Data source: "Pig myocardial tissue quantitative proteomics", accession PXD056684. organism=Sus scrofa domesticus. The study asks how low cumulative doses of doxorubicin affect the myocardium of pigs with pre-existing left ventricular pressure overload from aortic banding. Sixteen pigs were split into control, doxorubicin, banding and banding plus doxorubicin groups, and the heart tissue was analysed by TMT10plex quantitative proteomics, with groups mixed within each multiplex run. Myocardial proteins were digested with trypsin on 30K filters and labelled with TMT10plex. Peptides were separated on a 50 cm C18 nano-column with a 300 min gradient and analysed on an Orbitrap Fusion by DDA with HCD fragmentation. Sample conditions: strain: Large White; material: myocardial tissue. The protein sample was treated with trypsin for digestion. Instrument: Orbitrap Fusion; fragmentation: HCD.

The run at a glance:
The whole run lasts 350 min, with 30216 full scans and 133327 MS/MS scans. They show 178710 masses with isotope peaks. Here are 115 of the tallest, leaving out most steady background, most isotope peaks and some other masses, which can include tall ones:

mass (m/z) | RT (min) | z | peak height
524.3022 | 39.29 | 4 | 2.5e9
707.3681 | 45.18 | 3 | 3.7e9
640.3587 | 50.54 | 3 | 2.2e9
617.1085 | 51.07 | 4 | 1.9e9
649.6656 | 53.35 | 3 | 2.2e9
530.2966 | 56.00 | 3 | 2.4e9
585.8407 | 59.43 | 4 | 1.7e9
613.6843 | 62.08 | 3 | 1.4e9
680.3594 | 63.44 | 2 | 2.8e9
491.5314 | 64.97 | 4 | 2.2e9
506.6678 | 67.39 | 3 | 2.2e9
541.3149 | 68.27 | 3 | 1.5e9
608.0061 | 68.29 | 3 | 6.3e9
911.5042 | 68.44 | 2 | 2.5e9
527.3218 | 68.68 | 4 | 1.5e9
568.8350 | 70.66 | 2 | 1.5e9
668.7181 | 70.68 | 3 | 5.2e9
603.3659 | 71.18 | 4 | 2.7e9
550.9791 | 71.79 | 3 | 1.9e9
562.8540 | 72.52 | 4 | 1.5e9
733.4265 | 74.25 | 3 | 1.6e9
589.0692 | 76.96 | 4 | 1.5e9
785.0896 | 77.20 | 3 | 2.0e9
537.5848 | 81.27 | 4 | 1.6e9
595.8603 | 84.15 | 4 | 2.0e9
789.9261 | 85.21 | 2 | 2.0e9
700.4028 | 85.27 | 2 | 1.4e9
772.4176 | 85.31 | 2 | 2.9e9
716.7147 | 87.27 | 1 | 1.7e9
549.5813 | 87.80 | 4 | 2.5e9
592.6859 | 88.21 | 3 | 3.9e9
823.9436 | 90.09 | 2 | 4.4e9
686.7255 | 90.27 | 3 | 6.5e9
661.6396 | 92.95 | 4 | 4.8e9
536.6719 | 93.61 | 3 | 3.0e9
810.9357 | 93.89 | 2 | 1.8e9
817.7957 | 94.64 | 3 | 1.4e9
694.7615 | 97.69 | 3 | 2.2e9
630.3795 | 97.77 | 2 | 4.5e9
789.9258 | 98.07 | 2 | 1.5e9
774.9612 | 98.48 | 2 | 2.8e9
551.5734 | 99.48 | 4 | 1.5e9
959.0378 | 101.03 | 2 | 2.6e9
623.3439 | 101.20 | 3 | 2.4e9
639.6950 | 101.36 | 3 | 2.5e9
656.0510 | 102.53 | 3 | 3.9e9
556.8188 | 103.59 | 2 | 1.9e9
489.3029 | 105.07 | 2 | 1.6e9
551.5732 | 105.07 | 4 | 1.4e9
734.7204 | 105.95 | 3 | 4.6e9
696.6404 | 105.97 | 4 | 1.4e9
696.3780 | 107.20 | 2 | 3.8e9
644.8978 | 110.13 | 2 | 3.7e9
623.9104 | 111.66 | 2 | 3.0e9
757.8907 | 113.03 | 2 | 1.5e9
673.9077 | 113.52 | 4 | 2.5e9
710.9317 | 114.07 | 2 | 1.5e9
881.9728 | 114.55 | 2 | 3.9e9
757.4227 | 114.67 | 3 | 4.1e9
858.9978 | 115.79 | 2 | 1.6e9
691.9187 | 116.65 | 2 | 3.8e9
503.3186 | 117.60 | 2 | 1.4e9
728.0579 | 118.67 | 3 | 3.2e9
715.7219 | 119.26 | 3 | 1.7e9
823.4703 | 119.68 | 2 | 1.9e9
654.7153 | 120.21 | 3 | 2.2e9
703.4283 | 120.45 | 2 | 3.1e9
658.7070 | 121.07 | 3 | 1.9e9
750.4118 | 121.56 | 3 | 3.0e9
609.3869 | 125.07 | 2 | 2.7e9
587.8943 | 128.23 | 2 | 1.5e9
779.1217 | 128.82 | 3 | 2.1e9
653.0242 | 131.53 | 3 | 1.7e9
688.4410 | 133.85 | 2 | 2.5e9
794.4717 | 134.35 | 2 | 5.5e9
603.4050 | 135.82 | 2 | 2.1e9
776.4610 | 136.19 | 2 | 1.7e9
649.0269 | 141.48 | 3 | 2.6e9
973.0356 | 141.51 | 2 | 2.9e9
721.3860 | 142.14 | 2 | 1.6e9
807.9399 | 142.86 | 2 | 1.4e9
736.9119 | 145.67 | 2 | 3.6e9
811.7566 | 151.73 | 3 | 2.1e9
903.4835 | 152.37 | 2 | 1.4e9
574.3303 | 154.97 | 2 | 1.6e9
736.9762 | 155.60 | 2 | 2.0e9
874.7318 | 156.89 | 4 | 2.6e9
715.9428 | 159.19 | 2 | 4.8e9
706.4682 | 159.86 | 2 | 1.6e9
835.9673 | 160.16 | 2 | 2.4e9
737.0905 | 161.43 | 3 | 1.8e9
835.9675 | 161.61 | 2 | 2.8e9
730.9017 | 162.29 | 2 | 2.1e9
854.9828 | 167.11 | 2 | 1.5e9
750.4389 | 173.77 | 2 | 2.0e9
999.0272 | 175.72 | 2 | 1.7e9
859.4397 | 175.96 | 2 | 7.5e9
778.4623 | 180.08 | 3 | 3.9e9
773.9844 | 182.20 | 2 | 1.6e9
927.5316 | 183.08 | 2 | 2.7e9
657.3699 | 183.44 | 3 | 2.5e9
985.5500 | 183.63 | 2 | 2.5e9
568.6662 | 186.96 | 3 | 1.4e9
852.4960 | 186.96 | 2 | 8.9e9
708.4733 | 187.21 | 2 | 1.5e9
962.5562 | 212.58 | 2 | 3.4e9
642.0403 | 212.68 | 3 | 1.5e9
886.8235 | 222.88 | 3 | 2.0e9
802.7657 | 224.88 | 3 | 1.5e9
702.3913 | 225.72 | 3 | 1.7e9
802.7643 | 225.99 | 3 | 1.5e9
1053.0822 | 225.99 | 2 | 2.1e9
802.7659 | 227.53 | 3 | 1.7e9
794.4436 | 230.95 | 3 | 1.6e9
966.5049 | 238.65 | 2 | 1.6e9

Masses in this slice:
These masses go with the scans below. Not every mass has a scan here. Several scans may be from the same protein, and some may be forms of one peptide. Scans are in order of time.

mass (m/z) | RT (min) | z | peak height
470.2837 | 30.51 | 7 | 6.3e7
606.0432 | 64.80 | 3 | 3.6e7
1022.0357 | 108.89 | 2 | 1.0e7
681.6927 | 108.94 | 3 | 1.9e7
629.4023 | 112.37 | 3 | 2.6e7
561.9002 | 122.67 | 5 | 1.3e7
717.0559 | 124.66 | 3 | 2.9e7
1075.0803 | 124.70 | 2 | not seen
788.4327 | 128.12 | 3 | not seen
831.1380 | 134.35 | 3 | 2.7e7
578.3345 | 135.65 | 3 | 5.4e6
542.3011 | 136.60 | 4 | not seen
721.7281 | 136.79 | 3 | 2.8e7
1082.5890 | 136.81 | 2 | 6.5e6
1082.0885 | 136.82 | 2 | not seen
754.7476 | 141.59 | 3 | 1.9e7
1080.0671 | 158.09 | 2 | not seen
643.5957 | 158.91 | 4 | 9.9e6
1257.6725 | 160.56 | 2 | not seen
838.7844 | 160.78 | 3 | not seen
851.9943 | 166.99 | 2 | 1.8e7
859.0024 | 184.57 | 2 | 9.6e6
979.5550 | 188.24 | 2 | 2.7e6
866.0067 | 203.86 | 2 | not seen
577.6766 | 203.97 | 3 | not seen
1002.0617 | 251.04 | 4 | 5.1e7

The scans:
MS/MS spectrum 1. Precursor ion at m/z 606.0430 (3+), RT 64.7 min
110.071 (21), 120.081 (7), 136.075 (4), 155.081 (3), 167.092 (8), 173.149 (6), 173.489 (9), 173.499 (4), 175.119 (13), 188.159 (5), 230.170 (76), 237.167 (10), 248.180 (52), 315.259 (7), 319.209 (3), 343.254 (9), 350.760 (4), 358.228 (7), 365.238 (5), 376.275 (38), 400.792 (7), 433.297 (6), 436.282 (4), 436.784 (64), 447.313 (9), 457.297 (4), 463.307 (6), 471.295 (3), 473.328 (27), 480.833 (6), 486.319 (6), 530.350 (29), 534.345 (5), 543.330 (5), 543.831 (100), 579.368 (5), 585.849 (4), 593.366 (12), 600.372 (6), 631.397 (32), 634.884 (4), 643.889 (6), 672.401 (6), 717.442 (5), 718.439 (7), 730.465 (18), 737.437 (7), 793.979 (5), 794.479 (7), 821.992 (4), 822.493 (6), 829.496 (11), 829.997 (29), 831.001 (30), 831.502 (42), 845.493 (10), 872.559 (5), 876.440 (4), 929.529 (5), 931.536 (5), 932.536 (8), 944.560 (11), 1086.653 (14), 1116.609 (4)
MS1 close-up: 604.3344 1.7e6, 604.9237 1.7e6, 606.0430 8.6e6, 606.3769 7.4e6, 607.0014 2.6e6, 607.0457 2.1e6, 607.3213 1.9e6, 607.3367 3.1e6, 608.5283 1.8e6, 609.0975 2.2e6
Peptide: [TMT6plex]-IK[TMT6plex]GDVDVTGPK[TMT6plex] (confident)
Protein: AHNAK nucleoprotein (AHNAK, A0ABB5UP96)
Labelled peaks: 155.081 is int. GP, 230.170 is cleaved tag, 237.167 is y2++, 315.259 is a1, 343.254 is b1, 350.760 is b2++, 376.275 is y1, 436.784 is b4++, 473.328 is y2, 486.319 is b5++, 530.350 is y3, 543.831 is b6++, 593.366 is b7++, 600.372 is p-NH3+++, 631.397 is y4, 634.884 is b8-H2O++, 643.889 is b8++, 672.401 is b9++, 730.465 is y5, 737.437 is y10++, 845.493 is y6, 872.559 is b4, 944.560 is y7, 1086.653 is b6, 1116.609 is y9

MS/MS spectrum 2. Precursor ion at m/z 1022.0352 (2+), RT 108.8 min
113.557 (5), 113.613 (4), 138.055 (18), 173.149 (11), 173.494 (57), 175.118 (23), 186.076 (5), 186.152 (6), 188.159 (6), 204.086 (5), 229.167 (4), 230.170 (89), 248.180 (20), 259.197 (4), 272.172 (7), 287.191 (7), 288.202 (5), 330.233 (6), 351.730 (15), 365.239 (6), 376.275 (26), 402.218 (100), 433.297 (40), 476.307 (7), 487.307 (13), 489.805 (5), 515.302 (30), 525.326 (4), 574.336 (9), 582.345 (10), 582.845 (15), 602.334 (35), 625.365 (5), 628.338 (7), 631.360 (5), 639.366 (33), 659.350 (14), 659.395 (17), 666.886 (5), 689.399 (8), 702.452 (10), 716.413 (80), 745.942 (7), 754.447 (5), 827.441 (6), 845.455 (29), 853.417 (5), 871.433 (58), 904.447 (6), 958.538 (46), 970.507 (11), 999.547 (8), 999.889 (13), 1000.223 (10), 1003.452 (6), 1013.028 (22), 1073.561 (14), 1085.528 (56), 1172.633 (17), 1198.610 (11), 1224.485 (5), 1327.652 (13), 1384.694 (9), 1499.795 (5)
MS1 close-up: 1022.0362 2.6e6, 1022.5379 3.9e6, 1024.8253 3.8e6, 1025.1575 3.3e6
Peptide: [TMT6plex]-GDISGPDVDIEGPEGK[TMT6plex] (confident)
Protein: AHNAK nucleoprotein (AHNAK, A0ABB5UP96)
Labelled peaks: 230.170 is cleaved tag, 259.197 is a1, 287.191 is b1, 376.275 is y1, 402.218 is b2, 433.297 is y2, 487.307 is a3, 515.302 is b3, 574.336 is a4, 602.334 is b4, 631.360 is a5, 659.350 is b5, 659.395 is y4, 716.413 is y5, 827.441 is y6-H2O, 845.455 is y6, 853.417 is b7-H2O, 871.433 is b7, 958.538 is y7, 970.507 is b8, 1013.028 is p-H2O++, 1073.561 is y8, 1085.528 is b9, 1172.633 is y9, 1198.610 is b10, 1327.652 is b11

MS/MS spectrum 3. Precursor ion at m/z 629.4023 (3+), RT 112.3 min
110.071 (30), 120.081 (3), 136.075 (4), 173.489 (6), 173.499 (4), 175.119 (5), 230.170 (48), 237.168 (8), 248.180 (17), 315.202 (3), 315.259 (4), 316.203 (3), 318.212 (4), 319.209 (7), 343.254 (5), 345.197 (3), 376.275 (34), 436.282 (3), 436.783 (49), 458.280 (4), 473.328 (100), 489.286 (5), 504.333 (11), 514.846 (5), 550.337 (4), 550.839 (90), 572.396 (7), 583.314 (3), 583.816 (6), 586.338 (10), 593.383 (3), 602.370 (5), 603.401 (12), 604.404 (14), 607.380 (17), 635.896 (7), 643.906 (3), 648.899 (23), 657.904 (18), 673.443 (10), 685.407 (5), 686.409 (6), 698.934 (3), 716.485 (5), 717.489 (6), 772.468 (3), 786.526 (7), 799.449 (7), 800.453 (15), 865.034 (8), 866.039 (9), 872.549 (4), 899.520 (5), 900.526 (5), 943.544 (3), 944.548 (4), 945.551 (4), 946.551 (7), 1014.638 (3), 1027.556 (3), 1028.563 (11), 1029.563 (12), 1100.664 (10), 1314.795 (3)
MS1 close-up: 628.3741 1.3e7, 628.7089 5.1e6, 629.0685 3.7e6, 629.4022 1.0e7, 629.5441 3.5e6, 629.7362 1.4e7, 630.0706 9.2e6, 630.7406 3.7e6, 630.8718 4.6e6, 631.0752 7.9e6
Peptide: [TMT6plex]-IK[TMT6plex]GDIDITVPK[TMT6plex] (confident)
Protein: AHNAK nucleoprotein (AHNAK, A0ABB5UP96)
Labelled peaks: 230.170 is cleaved tag, 237.168 is y2++, 315.259 is a1, 343.254 is b1, 376.275 is y1, 436.783 is b4++, 473.328 is y2, 550.839 is b6++, 572.396 is y3, 607.380 is b7++, 648.899 is b8-H2O++, 657.904 is b8++, 673.443 is y4, 772.468 is y10++, 786.526 is y5, 1014.638 is y7, 1100.664 is b6, 1314.795 is b8

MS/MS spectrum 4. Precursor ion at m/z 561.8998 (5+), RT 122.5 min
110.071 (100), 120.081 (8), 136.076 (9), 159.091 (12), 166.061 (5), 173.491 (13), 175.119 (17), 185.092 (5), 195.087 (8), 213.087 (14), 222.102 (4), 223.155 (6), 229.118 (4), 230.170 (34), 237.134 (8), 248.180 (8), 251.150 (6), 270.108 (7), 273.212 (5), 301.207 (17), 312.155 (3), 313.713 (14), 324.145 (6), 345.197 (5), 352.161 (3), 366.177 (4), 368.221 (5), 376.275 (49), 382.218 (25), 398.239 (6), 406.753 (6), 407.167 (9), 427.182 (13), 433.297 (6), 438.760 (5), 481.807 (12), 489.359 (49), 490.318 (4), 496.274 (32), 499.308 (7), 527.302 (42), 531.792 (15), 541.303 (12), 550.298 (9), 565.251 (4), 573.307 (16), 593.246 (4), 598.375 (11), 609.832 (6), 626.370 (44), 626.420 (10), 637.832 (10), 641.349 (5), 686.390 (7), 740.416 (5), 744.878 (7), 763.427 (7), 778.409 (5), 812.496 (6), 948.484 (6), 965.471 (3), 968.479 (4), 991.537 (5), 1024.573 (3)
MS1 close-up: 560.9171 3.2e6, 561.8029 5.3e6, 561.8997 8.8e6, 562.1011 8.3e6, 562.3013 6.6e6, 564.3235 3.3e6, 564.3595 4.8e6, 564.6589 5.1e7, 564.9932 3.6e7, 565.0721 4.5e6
Peptide: [TMT6plex]-APEVHLDAPDVDVHGPDWHLK[TMT6plex] (confident)
Protein: AHNAK nucleoprotein (AHNAK, A0ABB5UP96)
Labelled peaks: 110.071 is imm. H, 159.091 is imm. W, 185.092 is int. PD-CO, 195.087 is int. HG, 213.087 is int. PD, 223.155 is int. HL-CO, 229.118 is int. EV, 230.170 is cleaved tag, 237.134 is int. VH, 251.150 is int. HL, 270.108 is int. GPD, 273.212 is a1, 301.207 is b1, 312.155 is int. PDV, 313.713 is y3++, 324.145 is int. WH, 352.161 is int. DVH, 366.177 is int. EVH, 376.275 is y1, 382.218 is b5++, 398.239 is y4-NH3++, 406.753 is y4++, 407.167 is int. HGPD, 427.182 is int. PDVD, 438.760 is b6++, 489.359 is y2, 496.274 is b7++, 499.308 is a3, 527.302 is b3, 531.792 is b8++, 541.303 is y7++, 598.375 is a4, 609.832 is y8++, 626.370 is b4, 626.420 is y3, 637.832 is b10++, 744.878 is b12++, 763.427 is b5, 812.496 is y4, 991.537 is b7, 1024.573 is y6
Apparently also in the isolation window: [TMT6plex]-DLDIFDR, 2+, precursor 561.80. Ions: 175.119 is y1, 550.298 is y4, 573.307 is b3, 686.390 is b4, 778.409 is y6, 948.484 is b6

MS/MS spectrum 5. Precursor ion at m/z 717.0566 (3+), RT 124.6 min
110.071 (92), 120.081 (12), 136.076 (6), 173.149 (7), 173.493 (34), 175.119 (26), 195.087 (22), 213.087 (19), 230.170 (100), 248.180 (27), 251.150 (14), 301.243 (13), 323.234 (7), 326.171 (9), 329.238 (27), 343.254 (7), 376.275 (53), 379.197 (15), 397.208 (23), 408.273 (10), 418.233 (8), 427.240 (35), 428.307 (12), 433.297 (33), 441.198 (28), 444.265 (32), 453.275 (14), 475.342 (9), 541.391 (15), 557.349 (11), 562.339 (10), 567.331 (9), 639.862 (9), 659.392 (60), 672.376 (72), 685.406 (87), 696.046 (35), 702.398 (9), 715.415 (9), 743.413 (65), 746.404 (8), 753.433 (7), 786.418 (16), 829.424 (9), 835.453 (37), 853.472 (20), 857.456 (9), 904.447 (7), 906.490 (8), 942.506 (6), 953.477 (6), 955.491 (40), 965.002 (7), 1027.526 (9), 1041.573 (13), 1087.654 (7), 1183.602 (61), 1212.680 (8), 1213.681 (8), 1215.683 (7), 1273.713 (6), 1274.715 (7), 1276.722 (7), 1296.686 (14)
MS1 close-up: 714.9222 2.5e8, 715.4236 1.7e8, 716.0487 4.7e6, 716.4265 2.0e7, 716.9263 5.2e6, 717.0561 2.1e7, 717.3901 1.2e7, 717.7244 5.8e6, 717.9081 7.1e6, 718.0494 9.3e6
Peptide: [TMT6plex]-VDIDAPDIDIHGPEGK[TMT6plex] (confident)
Protein: AHNAK nucleoprotein (AHNAK, A0ABB5UP96)
Labelled peaks: 110.071 is imm. H, 195.087 is int. HG, 213.087 is int. PD, 230.170 is cleaved tag, 251.150 is int. IH, 301.243 is a1, 326.171 is int. PDI, 329.238 is b1, 376.275 is y1, 397.208 is int. IDAP, 418.233 is y6-H2O++, 427.240 is y6++, 433.297 is y2, 441.198 is int. PDID, 444.265 is b2, 557.349 is b3, 562.339 is y3, 659.392 is y4, 672.376 is b4, 715.415 is a5, 743.413 is b5, 835.453 is y6-H2O, 853.472 is y6, 955.491 is b7, 1183.602 is b9, 1296.686 is b10

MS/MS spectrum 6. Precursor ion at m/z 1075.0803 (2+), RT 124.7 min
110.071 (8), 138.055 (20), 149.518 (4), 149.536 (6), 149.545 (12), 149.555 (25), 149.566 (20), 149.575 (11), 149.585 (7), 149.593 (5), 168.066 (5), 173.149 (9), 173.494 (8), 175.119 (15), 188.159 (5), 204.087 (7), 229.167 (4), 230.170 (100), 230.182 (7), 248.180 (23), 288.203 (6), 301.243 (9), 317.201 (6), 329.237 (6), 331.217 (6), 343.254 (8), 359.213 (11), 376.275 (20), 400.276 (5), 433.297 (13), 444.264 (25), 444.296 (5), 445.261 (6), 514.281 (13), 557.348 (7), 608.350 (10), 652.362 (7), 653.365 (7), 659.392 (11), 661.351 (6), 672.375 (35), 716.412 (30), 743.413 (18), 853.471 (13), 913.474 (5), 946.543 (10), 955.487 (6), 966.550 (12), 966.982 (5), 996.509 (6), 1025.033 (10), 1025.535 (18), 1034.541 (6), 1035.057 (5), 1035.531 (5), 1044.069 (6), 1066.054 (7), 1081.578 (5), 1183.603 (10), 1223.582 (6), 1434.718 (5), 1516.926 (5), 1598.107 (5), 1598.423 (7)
Same neutral mass as scan 5, in a different charge state and at about the same time. The peaks in common include scan 5's b4, b5, b7, b9, y1, y2, y4 and y6.
Peptide: [TMT6plex]-VDIDAPDIDIHGPEGK[TMT6plex] (confident)
Protein: AHNAK nucleoprotein (AHNAK, A0ABB5UP96)
Labelled peaks: 110.071 is imm. H, 230.170 is cleaved tag, 301.243 is a1, 329.237 is b1, 376.275 is y1, 433.297 is y2, 444.264 is b2, 557.348 is b3, 659.392 is y4, 672.375 is b4, 716.412 is y5, 743.413 is b5, 853.471 is y6, 955.487 is b7, 966.550 is y7, 1081.578 is y8, 1183.603 is b9

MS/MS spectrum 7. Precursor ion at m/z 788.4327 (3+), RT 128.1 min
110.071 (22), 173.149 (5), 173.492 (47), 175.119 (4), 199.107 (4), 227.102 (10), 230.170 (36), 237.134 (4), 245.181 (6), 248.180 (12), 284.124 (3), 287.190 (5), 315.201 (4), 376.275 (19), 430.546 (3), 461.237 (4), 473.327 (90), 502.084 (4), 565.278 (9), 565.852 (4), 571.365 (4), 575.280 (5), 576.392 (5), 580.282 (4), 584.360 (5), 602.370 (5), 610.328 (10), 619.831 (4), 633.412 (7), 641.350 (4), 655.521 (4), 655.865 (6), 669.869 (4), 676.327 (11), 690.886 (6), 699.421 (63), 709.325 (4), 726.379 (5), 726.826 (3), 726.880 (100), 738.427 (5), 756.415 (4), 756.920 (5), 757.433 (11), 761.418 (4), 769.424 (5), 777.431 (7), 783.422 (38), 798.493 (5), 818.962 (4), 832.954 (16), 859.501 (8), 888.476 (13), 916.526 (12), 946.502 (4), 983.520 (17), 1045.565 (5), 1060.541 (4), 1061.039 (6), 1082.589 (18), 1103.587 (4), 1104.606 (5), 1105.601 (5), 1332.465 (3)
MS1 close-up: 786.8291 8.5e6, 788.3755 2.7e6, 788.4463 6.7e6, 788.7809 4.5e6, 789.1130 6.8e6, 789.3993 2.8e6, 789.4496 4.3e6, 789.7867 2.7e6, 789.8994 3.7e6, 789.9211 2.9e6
Peptide: [TMT6plex]-LDIEGPEVHVEGPEGSIK[TMT6plex] (confident)
Protein: AHNAK nucleoprotein (AHNAK, A0ABB5UP96)
Labelled peaks: 110.071 is imm. H, 230.170 is cleaved tag, 245.181 is y2++, 284.124 is int. EGP, 376.275 is y1, 571.365 is b3, 576.392 is y3, 610.328 is b9++, 633.412 is y4, 641.350 is y10++, 690.886 is y11++, 757.433 is b5, 859.501 is y6, 916.526 is y7, 983.520 is b7, 1045.565 is y8, 1082.589 is b8

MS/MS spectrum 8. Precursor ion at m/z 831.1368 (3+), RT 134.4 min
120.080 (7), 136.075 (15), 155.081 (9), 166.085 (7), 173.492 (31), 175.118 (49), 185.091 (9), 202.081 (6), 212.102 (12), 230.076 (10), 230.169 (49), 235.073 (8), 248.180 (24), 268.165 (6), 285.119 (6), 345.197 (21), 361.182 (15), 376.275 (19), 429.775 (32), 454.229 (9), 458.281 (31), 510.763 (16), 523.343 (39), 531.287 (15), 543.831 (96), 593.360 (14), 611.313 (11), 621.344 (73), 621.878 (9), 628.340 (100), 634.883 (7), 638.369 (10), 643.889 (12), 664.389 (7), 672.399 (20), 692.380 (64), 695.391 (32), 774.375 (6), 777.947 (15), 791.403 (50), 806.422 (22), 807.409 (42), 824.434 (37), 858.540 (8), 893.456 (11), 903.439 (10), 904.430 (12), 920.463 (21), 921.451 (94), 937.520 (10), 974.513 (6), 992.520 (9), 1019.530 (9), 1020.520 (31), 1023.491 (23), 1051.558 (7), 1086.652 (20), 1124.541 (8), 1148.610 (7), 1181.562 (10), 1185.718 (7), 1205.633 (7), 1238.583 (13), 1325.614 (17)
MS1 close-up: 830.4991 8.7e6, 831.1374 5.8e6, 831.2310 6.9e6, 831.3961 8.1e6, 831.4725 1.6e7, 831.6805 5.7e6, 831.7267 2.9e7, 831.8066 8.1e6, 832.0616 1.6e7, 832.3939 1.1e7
Peptide: [TMT6plex]-VK[TMT6plex]GDLDVTGPNLEGDFK[TMT6plex] (confident)
Protein: AHNAK nucleoprotein (AHNAK, A0ABB5UP96)
Labelled peaks: 120.080 is imm. F, 230.169 is cleaved tag, 376.275 is y1, 429.775 is b4++, 454.229 is int. PNLE, 523.343 is y2, 543.831 is b6++, 593.360 is b7++, 621.344 is y3-NH3, 634.883 is b8-H2O++, 638.369 is y3, 643.889 is b8++, 672.399 is b9++, 695.391 is y4, 777.947 is b11++, 806.422 is y5-H2O, 807.409 is y5-NH3, 824.434 is y5, 858.540 is b4, 937.520 is y6, 1051.558 is y7, 1086.652 is b6, 1148.610 is y8, 1185.718 is b7, 1205.633 is y9

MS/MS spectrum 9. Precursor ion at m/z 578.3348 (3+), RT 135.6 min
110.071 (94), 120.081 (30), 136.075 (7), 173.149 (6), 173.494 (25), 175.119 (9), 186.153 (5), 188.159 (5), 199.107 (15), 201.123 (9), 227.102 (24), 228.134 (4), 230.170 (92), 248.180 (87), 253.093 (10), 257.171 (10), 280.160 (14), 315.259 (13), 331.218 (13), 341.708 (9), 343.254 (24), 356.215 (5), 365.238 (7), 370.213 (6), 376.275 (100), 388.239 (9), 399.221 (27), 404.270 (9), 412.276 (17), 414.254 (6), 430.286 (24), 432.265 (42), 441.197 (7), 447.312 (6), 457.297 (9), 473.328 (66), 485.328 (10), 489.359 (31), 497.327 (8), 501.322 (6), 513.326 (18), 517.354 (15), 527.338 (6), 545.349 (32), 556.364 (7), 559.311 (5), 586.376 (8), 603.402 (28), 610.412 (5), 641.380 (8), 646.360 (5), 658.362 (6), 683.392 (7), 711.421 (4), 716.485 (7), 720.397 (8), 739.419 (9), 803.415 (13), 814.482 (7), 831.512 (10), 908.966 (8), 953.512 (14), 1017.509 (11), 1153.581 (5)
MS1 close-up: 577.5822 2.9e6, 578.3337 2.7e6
Peptide: [TMT6plex]-ISM[Oxidation]PEVDLNLK[TMT6plex] (confident)
Protein: AHNAK nucleoprotein (AHNAK, A0ABB5UP96)
Labelled peaks: 230.170 is cleaved tag, 315.259 is a1, 343.254 is b1, 376.275 is y1, 412.276 is b2-H2O, 430.286 is b2, 441.197 is int. PEVD, 489.359 is y2, 513.326 is b3-CH4SO, 559.311 is b3-H2O, 586.376 is y3-NH3, 603.402 is y3, 716.485 is y4, 739.419 is b5-CH4SO, 803.415 is b5, 814.482 is y5-NH3, 831.512 is y5, 953.512 is b7-CH4SO, 1017.509 is b7

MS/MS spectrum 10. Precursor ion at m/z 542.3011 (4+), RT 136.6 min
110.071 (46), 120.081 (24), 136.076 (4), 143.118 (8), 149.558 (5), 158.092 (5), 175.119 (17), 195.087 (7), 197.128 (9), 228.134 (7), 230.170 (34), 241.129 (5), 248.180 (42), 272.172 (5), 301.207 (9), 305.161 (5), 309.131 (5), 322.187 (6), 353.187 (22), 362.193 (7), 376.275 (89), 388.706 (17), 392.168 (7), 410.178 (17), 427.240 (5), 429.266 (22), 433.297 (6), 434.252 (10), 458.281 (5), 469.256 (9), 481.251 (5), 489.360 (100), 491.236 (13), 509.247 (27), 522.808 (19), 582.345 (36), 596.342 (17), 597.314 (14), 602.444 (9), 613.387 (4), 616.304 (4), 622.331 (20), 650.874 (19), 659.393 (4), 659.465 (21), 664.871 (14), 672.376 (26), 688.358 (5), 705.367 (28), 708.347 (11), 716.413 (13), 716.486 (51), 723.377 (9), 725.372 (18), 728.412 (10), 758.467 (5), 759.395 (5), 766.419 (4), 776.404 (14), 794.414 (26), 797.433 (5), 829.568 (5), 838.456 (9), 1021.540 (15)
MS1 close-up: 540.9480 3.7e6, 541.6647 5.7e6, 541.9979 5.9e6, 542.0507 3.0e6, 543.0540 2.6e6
Peptide: [TMT6plex]-IDVDVPDVDIHGPEGK[TMT6plex] with an M+3 precursor (probable)
Protein: AHNAK nucleoprotein (AHNAK, A0ABB5UP96)
Labelled peaks: 110.071 is imm. H, 230.170 is cleaved tag, 376.275 is y1, 427.240 is y6++, 433.297 is y2, 458.281 is b2, 659.393 is y4, 672.376 is b4, 688.358 is y11-NH3++, 716.413 is y5

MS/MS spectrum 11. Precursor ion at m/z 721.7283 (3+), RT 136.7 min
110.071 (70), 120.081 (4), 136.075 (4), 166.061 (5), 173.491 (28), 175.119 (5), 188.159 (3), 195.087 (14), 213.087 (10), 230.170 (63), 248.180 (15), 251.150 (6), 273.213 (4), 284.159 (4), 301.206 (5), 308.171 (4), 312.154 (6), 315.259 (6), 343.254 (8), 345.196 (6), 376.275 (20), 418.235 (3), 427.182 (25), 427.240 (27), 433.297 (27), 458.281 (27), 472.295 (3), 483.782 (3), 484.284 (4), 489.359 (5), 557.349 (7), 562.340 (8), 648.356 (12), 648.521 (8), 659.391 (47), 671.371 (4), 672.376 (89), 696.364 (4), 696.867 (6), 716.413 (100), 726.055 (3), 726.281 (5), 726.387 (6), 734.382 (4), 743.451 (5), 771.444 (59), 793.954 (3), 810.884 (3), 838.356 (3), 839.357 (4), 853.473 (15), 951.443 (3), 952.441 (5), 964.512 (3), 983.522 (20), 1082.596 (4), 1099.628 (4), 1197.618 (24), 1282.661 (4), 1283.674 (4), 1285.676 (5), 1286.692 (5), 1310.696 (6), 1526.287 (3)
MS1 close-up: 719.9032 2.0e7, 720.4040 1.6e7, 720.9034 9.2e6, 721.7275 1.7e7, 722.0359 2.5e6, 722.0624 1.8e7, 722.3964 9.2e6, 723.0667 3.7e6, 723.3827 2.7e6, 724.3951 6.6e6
Peptide: [TMT6plex]-IDVDVPDVDIHGPEGK[TMT6plex] (confident)
Protein: AHNAK nucleoprotein (AHNAK, A0ABB5UP96)
Labelled peaks: 110.071 is imm. H, 195.087 is int. HG, 213.087 is int. PD, 230.170 is cleaved tag, 251.150 is int. IH, 308.171 is int. IHG, 312.154 is int. DVP, 315.259 is a1, 343.254 is b1, 376.275 is y1, 418.235 is y6-H2O++, 427.182 is int. DVPD, 427.240 is y6++, 433.297 is y2, 458.281 is b2, 483.782 is y7++, 484.284 is y7++ M+1, 557.349 is b3, 562.340 is y3, 659.391 is y4, 672.376 is b4, 696.867 is y11++, 716.413 is y5, 743.451 is a5, 771.444 is b5, 853.473 is y6, 983.522 is b7, 1082.596 is b8, 1197.618 is b9, 1310.696 is b10

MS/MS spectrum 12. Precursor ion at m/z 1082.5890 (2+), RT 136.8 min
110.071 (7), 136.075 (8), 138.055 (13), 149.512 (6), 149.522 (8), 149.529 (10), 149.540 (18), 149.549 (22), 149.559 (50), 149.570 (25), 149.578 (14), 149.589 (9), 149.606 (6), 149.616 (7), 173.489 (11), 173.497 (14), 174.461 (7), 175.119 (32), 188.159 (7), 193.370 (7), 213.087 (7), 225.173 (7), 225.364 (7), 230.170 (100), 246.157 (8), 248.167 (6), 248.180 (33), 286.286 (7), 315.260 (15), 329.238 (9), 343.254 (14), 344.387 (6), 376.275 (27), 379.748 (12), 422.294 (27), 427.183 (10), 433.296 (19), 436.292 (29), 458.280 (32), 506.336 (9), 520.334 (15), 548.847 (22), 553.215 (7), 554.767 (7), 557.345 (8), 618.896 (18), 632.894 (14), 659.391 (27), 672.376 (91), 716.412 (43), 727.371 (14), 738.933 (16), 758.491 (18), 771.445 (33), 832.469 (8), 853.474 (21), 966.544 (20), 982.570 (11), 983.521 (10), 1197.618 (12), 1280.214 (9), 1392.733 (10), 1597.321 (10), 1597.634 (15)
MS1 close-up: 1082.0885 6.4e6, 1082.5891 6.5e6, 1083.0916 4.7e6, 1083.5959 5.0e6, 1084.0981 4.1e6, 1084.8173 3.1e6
Peptide: [TMT6plex]-IDVDVPDVDIHGPEGK[TMT6plex] with an M+1 precursor (confident)
Protein: AHNAK nucleoprotein (AHNAK, A0ABB5UP96)
Labelled peaks: 110.071 is imm. H, 230.170 is cleaved tag, 315.260 is a1, 343.254 is b1, 376.275 is y1, 427.183 is int. DVPD, 433.296 is y2, 458.280 is b2, 557.345 is b3, 659.391 is y4, 672.376 is b4, 716.412 is y5, 771.445 is b5, 853.474 is y6, 983.521 is b7, 1197.618 is b9, 1392.733 is y11

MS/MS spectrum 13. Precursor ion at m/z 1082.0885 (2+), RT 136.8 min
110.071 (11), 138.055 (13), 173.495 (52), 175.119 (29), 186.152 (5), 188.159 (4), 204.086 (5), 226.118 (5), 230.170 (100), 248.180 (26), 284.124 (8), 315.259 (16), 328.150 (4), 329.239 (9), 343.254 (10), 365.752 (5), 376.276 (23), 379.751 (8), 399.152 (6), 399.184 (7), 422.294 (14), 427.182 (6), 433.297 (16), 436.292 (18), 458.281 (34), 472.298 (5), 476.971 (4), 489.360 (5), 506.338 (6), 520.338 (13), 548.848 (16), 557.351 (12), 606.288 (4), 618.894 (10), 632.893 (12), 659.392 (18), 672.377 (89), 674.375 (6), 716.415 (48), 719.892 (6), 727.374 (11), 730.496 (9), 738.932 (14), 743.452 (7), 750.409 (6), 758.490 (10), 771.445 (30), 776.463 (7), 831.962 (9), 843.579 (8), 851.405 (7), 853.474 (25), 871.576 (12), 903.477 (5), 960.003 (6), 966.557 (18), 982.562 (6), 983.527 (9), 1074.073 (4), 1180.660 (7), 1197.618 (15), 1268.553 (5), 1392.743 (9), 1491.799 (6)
The same neutral mass as scan 11, in a different charge state and at about the same time. Recurring here: that scan's b5, b7, b9, y1, y2, y4, y5 and y6.
Peptide: [TMT6plex]-IDVDVPDVDIHGPEGK[TMT6plex] (confident)
Protein: AHNAK nucleoprotein (AHNAK, A0ABB5UP96)
Labelled peaks: 110.071 is imm. H, 230.170 is cleaved tag, 284.124 is int. GPE, 315.259 is a1, 343.254 is b1, 376.276 is y1, 427.182 is int. DVPD, 433.297 is y2, 458.281 is b2, 557.351 is b3, 659.392 is y4, 672.377 is b4, 716.415 is y5, 743.452 is a5, 771.445 is b5, 853.474 is y6, 966.557 is y7, 983.527 is b7, 1180.660 is y9, 1197.618 is b9, 1392.743 is y11, 1491.799 is y12

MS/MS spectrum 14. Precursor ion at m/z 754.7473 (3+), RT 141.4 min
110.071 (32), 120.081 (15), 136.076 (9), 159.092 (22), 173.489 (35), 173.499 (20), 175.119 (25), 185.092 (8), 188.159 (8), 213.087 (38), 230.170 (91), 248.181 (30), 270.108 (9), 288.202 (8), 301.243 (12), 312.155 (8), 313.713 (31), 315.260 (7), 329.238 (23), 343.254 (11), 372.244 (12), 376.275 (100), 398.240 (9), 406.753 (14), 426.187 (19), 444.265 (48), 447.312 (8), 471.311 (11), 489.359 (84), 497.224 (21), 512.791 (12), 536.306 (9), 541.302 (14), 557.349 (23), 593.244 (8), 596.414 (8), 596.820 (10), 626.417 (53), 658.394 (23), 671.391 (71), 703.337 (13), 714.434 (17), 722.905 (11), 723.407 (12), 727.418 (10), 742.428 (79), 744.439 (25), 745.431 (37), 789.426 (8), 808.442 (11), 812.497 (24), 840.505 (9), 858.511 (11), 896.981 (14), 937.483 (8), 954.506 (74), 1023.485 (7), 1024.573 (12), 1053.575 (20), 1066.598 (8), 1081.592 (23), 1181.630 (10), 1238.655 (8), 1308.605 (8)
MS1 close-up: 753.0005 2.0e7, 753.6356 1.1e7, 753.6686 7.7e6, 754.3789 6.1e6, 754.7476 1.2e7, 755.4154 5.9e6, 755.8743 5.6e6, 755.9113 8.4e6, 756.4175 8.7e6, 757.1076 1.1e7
Peptide: [TMT6plex]-VDINAPDVQGPDWHLK[TMT6plex] (confident)
Protein: AHNAK nucleoprotein (AHNAK, A0ABB5UP96)
Labelled peaks: 110.071 is imm. H, 159.092 is imm. W, 185.092 is int. PD-CO, 213.087 is int. PD, 230.170 is cleaved tag, 270.108 is int. GPD, 301.243 is a1, 312.155 is int. PDV, 313.713 is y3++, 329.238 is b1, 376.275 is y1, 398.240 is y4-NH3++, 406.753 is y4++, 444.265 is b2, 489.359 is y2, 512.791 is y6++, 541.302 is y7++, 557.349 is b3, 596.820 is y8-NH3++, 626.417 is y3, 671.391 is b4, 714.434 is a5, 742.428 is b5, 812.497 is y4, 937.483 is b7-NH3, 954.506 is b7, 1024.573 is y6, 1053.575 is b8, 1081.592 is y7, 1181.630 is b9, 1238.655 is b10
Apparently also in the isolation window: [TMT6plex]-LLSDSLPPSTGTFQEAQSR, 3+, precursor 755.06. Ions: 175.119 is y1, 658.394 is b4, 745.431 is b5, 858.511 is b6, 1023.485 is y9

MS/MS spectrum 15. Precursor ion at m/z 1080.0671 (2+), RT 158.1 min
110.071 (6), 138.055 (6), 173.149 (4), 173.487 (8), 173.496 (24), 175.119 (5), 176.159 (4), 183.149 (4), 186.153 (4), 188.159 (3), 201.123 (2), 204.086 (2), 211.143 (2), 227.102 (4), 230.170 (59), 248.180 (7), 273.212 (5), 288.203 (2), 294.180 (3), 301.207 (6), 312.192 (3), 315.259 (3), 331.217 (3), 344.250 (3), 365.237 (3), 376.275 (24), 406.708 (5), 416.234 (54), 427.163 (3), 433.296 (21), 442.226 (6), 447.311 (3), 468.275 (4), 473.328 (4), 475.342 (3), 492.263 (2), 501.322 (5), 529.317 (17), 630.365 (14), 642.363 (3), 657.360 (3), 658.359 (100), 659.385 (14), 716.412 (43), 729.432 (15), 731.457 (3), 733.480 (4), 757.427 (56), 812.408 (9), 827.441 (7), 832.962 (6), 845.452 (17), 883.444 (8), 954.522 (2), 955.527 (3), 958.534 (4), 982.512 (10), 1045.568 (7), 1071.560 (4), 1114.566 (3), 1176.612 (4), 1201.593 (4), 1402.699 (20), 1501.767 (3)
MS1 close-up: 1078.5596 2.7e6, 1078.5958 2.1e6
Peptide: [TMT6plex]-ADIEVPEMSIEGPEGK[TMT6plex] (confident)
Protein: AHNAK nucleoprotein (AHNAK, A0ABB5UP96)
Labelled peaks: 201.123 is int. SI, 227.102 is int. PE, 230.170 is cleaved tag, 273.212 is a1, 301.207 is b1, 376.275 is y1, 416.234 is b2, 433.296 is y2, 501.322 is a3, 529.317 is b3, 630.365 is a4, 642.363 is y4-NH3, 658.359 is b4, 659.385 is y4, 716.412 is y5, 729.432 is a5, 757.427 is b5, 827.441 is y6-H2O, 845.452 is y6, 958.534 is y7, 1045.568 is y8, 1071.560 is p-NH3++, 1114.566 is b8, 1176.612 is y9, 1201.593 is b9, 1402.699 is y11, 1501.767 is y12

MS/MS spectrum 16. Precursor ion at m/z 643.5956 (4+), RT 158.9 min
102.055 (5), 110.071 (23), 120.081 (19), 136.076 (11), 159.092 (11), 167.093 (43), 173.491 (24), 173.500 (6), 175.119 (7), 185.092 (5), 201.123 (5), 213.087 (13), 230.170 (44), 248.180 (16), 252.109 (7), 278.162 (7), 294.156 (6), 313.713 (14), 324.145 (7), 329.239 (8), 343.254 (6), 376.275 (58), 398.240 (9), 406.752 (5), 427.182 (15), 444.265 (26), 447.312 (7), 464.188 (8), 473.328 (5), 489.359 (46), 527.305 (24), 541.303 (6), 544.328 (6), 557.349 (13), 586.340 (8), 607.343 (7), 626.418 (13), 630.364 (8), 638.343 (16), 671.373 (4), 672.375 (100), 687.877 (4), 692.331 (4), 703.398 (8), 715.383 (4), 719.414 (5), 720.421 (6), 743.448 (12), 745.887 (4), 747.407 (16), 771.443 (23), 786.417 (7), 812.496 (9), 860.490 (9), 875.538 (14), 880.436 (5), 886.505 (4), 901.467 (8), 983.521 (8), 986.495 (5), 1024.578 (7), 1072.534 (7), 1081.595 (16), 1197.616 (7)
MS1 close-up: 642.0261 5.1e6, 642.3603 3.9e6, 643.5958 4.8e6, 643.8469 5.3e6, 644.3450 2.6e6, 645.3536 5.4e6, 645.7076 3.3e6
Peptide: [TMT6plex]-VDIDVPDVDVH[Carbamidomethyl]GPDWHLK[TMT6plex] (probable)
Protein: AHNAK nucleoprotein (AHNAK, A0ABB5UP96)
Labelled peaks: 110.071 is imm. H, 159.092 is imm. W, 185.092 is int. PD-CO, 213.087 is int. PD, 230.170 is cleaved tag, 252.109 is int. H[Carbamidomethyl]G, 294.156 is int. VH[Carbamidomethyl], 313.713 is y3++, 324.145 is int. WH, 329.239 is b1, 376.275 is y1, 398.240 is y4-NH3++, 406.752 is y4++, 427.182 is int. DVPD, 444.265 is b2, 464.188 is int. H[Carbamidomethyl]GPD, 489.359 is y2, 541.303 is y7++, 557.349 is b3, 626.418 is y3, 638.343 is y8++, 672.375 is b4, 687.877 is y9++, 743.448 is a5, 745.887 is b11++, 771.443 is b5, 786.417 is y11-NH3++, 812.496 is y4, 880.436 is b14++, 983.521 is b7, 1024.578 is y6, 1081.595 is y7, 1197.616 is b9

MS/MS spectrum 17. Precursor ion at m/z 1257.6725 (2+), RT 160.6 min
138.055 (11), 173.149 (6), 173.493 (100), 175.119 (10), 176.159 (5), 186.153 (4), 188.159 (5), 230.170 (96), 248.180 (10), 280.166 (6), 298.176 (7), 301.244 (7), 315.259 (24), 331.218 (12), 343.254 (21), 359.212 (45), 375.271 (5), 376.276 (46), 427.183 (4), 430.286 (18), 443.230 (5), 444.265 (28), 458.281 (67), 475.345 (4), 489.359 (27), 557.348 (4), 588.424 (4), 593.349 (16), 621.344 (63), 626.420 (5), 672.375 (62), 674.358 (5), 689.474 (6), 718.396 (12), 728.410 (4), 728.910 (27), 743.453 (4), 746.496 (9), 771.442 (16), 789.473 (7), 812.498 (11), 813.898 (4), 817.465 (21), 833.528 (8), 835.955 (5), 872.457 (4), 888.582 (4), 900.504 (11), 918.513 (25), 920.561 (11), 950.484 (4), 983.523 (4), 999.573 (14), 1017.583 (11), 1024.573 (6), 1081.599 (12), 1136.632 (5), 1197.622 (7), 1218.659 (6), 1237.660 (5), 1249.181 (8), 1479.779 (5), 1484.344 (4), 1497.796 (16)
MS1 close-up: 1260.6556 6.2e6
Compared with scan 16, this peptide measures about 57.02 Da lighter. The peaks in common include scan 16's b7, b9, y1, y2, y3, y4, y6 and y7.
Peptide: [TMT6plex]-VDIDVPDVDVHGPDWHLK[TMT6plex] (confident)
Protein: AHNAK nucleoprotein (AHNAK, A0ABB5UP96)
Labelled peaks: 230.170 is cleaved tag, 301.244 is a1, 376.276 is y1, 427.183 is int. DVPD, 444.265 is b2, 489.359 is y2, 557.348 is b3, 626.420 is y3, 672.375 is b4, 743.453 is a5, 771.442 is b5, 812.498 is y4, 872.457 is y13++, 983.523 is b7, 1024.573 is y6, 1081.599 is y7, 1197.622 is b9, 1218.659 is y8

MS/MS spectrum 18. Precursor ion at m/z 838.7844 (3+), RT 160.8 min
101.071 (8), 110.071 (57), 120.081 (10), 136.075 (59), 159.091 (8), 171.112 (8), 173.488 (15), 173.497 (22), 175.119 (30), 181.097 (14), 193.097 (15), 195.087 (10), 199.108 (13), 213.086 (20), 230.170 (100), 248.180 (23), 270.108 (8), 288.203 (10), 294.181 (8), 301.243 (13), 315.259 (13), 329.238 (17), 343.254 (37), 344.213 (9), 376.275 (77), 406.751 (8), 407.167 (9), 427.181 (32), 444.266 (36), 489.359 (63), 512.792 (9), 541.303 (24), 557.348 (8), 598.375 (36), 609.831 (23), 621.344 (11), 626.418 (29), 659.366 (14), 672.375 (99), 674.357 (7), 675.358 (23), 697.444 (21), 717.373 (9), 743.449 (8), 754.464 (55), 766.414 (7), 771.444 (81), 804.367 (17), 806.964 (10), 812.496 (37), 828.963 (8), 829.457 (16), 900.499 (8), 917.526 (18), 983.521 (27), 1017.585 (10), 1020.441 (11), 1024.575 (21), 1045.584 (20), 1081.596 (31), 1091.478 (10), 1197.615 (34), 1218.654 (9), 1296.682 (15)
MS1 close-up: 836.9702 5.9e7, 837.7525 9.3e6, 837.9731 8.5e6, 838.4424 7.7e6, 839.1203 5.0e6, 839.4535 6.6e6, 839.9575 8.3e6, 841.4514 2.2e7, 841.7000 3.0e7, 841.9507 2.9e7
The same neutral mass as scan 17, in a different charge state and at about the same time. Recurring here: that scan's b9, y1, y2, y3, y4, y6, y7 and y8.
Peptide: [TMT6plex]-VDIDVPDVDVHGPDWHLK[TMT6plex] (confident)
Protein: AHNAK nucleoprotein (AHNAK, A0ABB5UP96)
Labelled peaks: 110.071 is imm. H, 159.091 is imm. W, 195.087 is int. HG, 213.086 is int. PD, 230.170 is cleaved tag, 270.108 is int. GPD, 301.243 is a1, 329.238 is b1, 376.275 is y1, 406.751 is y4++, 407.167 is int. HGPD, 427.181 is int. DVPD, 444.266 is b2, 489.359 is y2, 512.792 is y6++, 541.303 is y7++, 557.348 is b3, 609.831 is y8++, 626.418 is y3, 659.366 is y9++, 672.375 is b4, 717.373 is b11++, 743.449 is a5, 766.414 is y11++, 771.444 is b5, 812.496 is y4, 983.521 is b7, 1024.575 is y6, 1081.596 is y7, 1197.615 is b9, 1218.654 is y8, 1296.682 is b10

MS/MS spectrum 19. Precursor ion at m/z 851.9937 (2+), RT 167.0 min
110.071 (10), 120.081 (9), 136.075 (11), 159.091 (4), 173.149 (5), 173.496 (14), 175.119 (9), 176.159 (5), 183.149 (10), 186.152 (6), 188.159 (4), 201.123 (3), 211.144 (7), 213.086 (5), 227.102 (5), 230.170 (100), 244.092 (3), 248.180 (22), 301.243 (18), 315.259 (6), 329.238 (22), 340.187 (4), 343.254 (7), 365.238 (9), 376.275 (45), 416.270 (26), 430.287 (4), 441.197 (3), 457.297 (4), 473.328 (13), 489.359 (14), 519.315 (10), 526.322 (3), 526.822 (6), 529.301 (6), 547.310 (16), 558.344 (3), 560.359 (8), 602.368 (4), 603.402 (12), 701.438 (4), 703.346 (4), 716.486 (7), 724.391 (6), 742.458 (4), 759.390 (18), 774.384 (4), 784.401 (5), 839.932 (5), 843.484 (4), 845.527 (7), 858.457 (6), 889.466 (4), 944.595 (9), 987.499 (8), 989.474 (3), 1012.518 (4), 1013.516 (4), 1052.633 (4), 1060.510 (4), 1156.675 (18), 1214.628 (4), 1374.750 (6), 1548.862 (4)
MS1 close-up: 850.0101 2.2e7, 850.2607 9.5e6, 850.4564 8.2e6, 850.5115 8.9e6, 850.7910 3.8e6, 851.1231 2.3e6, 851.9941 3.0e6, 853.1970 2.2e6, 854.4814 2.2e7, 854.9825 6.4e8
Peptide: [TMT6plex]-VSMPDVELNLK[TMT6plex] (confident)
Protein: AHNAK nucleoprotein (AHNAK, A0ABB5UP96)
Labelled peaks: 213.086 is int. PD, 230.170 is cleaved tag, 301.243 is a1, 329.238 is b1, 376.275 is y1, 416.270 is b2, 441.197 is int. PDVE, 489.359 is y2, 519.315 is a3, 529.301 is b3-H2O, 547.310 is b3, 603.402 is y3, 716.486 is y4, 759.390 is b5, 843.484 is p-NH3++, 845.527 is y5, 858.457 is b6, 944.595 is y6, 987.499 is b7, 1156.675 is y8, 1214.628 is b9, 1374.750 is y10

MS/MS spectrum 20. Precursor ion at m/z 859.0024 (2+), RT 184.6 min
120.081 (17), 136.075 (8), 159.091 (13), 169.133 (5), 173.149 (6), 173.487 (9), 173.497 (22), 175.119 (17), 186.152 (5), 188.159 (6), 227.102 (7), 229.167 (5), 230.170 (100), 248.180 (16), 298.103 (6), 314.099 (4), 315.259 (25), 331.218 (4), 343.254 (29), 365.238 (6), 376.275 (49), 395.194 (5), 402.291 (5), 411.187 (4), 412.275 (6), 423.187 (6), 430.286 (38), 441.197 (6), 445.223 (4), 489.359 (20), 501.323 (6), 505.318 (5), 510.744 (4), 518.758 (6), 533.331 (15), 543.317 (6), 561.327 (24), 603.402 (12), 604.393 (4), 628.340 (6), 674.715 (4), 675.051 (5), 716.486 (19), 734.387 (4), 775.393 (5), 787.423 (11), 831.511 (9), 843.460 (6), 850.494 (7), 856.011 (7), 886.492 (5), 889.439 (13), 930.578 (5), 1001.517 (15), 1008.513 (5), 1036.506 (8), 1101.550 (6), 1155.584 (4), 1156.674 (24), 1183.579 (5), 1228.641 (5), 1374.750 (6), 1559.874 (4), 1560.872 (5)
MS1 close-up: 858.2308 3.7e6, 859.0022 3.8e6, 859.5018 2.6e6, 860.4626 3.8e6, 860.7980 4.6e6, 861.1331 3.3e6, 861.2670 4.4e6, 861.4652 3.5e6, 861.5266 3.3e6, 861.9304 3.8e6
Compared with scan 9, the neutral mass is about 15.99 Da lighter. The peaks in common include that scan's b1, b2, y1, y2, y3, y4 and y5. Moved by the same mass: scan 9's b5 to 787.423, b7 to 1001.517.
Peptide: [TMT6plex]-ISMPEVDLNLK[TMT6plex] (confident)
Protein: AHNAK nucleoprotein (AHNAK, A0ABB5UP96)
Labelled peaks: 227.102 is int. PE, 230.170 is cleaved tag, 315.259 is a1, 343.254 is b1, 376.275 is y1, 402.291 is a2, 412.275 is b2-H2O, 430.286 is b2, 441.197 is int. PEVD, 489.359 is y2, 533.331 is a3, 543.317 is b3-H2O, 561.327 is b3, 603.402 is y3, 716.486 is y4, 787.423 is b5, 831.511 is y5, 850.494 is p-NH3++, 886.492 is b6, 930.578 is y6, 1001.517 is b7, 1156.674 is y8, 1228.641 is b9, 1374.750 is y10

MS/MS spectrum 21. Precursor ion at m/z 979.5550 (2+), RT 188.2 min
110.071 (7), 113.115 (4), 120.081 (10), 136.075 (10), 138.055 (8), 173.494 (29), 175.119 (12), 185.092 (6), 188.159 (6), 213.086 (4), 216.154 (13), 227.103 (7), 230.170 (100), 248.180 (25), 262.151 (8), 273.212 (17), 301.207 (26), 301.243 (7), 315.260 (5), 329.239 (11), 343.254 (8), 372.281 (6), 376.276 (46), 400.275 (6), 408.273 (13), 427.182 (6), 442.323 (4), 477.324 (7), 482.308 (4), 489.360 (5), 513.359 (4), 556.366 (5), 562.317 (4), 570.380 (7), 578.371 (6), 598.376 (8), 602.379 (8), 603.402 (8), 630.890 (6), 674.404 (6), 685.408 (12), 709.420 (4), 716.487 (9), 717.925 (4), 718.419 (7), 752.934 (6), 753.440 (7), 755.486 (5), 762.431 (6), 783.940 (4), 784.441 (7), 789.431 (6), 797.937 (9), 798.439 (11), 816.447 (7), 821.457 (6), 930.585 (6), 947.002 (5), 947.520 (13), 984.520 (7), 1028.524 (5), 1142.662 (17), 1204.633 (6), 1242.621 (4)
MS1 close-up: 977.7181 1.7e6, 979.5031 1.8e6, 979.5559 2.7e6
Peptide: [TMT6plex]-APSISMPDVDLNLK[TMT6plex] (confident)
Protein: AHNAK nucleoprotein (AHNAK, A0ABB5UP96)
Labelled peaks: 230.170 is cleaved tag, 273.212 is a1, 301.207 is b1, 376.276 is y1, 427.182 is int. PDVD, 489.360 is y2, 570.380 is a4, 598.376 is b4, 603.402 is y3, 685.408 is b5, 716.487 is y4, 798.439 is b6-H2O, 816.447 is b6, 930.585 is y6, 1028.524 is b8, 1142.662 is y8, 1242.621 is b10

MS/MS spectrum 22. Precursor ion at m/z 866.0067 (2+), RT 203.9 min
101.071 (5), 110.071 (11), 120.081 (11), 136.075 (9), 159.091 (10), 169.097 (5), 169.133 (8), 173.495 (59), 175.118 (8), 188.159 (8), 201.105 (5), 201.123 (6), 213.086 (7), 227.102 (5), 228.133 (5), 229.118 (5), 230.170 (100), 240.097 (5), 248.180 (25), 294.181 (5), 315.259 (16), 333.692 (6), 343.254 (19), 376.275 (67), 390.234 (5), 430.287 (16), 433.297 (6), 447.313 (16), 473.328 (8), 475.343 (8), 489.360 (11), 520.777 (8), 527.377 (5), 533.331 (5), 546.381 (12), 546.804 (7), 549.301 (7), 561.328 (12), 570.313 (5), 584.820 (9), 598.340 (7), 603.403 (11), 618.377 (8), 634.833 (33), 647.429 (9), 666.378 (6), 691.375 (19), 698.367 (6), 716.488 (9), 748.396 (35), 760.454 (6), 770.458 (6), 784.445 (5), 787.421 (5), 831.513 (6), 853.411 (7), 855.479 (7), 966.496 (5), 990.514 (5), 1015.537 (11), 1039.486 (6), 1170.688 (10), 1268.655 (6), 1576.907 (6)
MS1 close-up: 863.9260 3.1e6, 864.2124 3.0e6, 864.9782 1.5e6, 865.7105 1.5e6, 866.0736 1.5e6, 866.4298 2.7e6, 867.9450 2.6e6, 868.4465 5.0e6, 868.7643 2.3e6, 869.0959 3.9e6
Peptide: [TMT6plex]-ISMPEIDLNLK[TMT6plex] (confident)
Protein: AHNAK nucleoprotein (AHNAK, A0ABB5UP96)
Labelled peaks: 230.170 is cleaved tag, 315.259 is a1, 343.254 is b1, 376.275 is y1, 430.287 is b2, 489.360 is y2, 533.331 is a3, 561.328 is b3, 603.403 is y3, 716.488 is y4, 787.421 is b5, 831.513 is y5, 1015.537 is b7, 1170.688 is y8

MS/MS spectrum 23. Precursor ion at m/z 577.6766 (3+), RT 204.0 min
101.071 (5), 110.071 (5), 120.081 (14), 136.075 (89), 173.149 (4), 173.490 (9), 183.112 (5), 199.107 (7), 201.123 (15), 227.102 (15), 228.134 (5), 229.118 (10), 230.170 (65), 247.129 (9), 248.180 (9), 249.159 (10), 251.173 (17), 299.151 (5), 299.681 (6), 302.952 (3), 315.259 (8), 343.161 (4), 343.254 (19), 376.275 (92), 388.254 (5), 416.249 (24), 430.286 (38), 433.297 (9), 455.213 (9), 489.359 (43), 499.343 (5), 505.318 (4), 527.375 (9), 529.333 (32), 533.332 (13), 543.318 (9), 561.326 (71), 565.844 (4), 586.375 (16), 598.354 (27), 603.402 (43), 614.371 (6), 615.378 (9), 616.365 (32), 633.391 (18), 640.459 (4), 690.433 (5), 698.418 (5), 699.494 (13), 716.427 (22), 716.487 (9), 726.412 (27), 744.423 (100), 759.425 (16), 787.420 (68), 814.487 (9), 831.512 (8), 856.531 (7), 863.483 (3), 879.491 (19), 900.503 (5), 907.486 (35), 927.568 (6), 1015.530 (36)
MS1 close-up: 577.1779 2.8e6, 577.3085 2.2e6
Same neutral mass as scan 22, in a different charge state and at about the same time. Recurring here: that scan's b3, b5, b7, y1, y2, y3, y4 and y5.
Peptide: [TMT6plex]-ISMPEIDLNLK[TMT6plex] (confident)
Protein: AHNAK nucleoprotein (AHNAK, A0ABB5UP96)
Labelled peaks: 230.170 is cleaved tag, 315.259 is a1, 343.161 is int. DLN, 343.254 is b1, 376.275 is y1, 430.286 is b2, 455.213 is int. PEID, 489.359 is y2, 533.332 is a3, 543.318 is b3-H2O, 561.326 is b3, 586.375 is y3-NH3, 603.402 is y3, 716.487 is y4, 759.425 is a5, 787.420 is b5, 814.487 is y5-NH3, 831.512 is y5, 900.503 is b6, 927.568 is y6-NH3, 1015.530 is b7

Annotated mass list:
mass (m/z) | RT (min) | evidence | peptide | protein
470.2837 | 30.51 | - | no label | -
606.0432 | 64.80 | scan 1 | [TMT6plex]-IK[TMT6plex]GDVDVTGPK[TMT6plex] | AHNAK
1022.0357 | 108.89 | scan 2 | [TMT6plex]-GDISGPDVDIEGPEGK[TMT6plex] | AHNAK
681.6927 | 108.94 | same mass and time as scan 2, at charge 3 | [TMT6plex]-GDISGPDVDIEGPEGK[TMT6plex] | AHNAK
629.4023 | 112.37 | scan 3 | [TMT6plex]-IK[TMT6plex]GDIDITVPK[TMT6plex] | AHNAK
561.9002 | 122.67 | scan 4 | [TMT6plex]-APEVHLDAPDVDVHGPDWHLK[TMT6plex] | AHNAK
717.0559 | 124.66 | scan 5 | [TMT6plex]-VDIDAPDIDIHGPEGK[TMT6plex] | AHNAK
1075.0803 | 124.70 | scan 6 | [TMT6plex]-VDIDAPDIDIHGPEGK[TMT6plex] | AHNAK
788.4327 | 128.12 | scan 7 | [TMT6plex]-LDIEGPEVHVEGPEGSIK[TMT6plex] | AHNAK
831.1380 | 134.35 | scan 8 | [TMT6plex]-VK[TMT6plex]GDLDVTGPNLEGDFK[TMT6plex] | AHNAK
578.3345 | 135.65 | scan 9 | [TMT6plex]-ISM[Oxidation]PEVDLNLK[TMT6plex] | AHNAK
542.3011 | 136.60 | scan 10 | [TMT6plex]-IDVDVPDVDIHGPEGK[TMT6plex] with an M+3 precursor | AHNAK
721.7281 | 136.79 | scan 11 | [TMT6plex]-IDVDVPDVDIHGPEGK[TMT6plex] | AHNAK
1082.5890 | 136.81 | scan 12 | [TMT6plex]-IDVDVPDVDIHGPEGK[TMT6plex] with an M+1 precursor | AHNAK
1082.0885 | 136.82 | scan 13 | [TMT6plex]-IDVDVPDVDIHGPEGK[TMT6plex] | AHNAK
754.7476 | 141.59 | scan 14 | [TMT6plex]-VDINAPDVQGPDWHLK[TMT6plex] | AHNAK
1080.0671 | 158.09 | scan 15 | [TMT6plex]-ADIEVPEMSIEGPEGK[TMT6plex] | AHNAK
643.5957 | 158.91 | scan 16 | [TMT6plex]-VDIDVPDVDVH[Carbamidomethyl]GPDWHLK[TMT6plex] | AHNAK
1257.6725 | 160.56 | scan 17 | [TMT6plex]-VDIDVPDVDVHGPDWHLK[TMT6plex] | AHNAK
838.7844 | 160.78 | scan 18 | [TMT6plex]-VDIDVPDVDVHGPDWHLK[TMT6plex] | AHNAK
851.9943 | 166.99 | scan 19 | [TMT6plex]-VSMPDVELNLK[TMT6plex] | AHNAK
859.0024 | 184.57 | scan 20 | [TMT6plex]-ISMPEVDLNLK[TMT6plex] | AHNAK
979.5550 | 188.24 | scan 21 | [TMT6plex]-APSISMPDVDLNLK[TMT6plex] | AHNAK
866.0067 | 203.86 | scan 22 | [TMT6plex]-ISMPEIDLNLK[TMT6plex] | AHNAK
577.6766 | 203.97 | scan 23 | [TMT6plex]-ISMPEIDLNLK[TMT6plex] | AHNAK
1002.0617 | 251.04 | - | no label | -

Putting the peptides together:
- Scans 1, 2, 3, 4, 5, 6, 7, 8, 9, 10, 11, 12, 13, 14, 15, 16, 17, 18, 19, 20, 21, 22 and 23: 15 peptides of AHNAK nucleoprotein (AHNAK, A0ABB5UP96). These scans cover residues 2538-2553, 2568-2581, 2612-2627, 2664-2679, 2959-2969, 3114-3131, 3370-3385, 3403-3413, 3525-3535, 3539-3555, 3563-3583, 3620-3637, 4206-4221, 4239-4249 and 4381-4391 of its 6127 residues.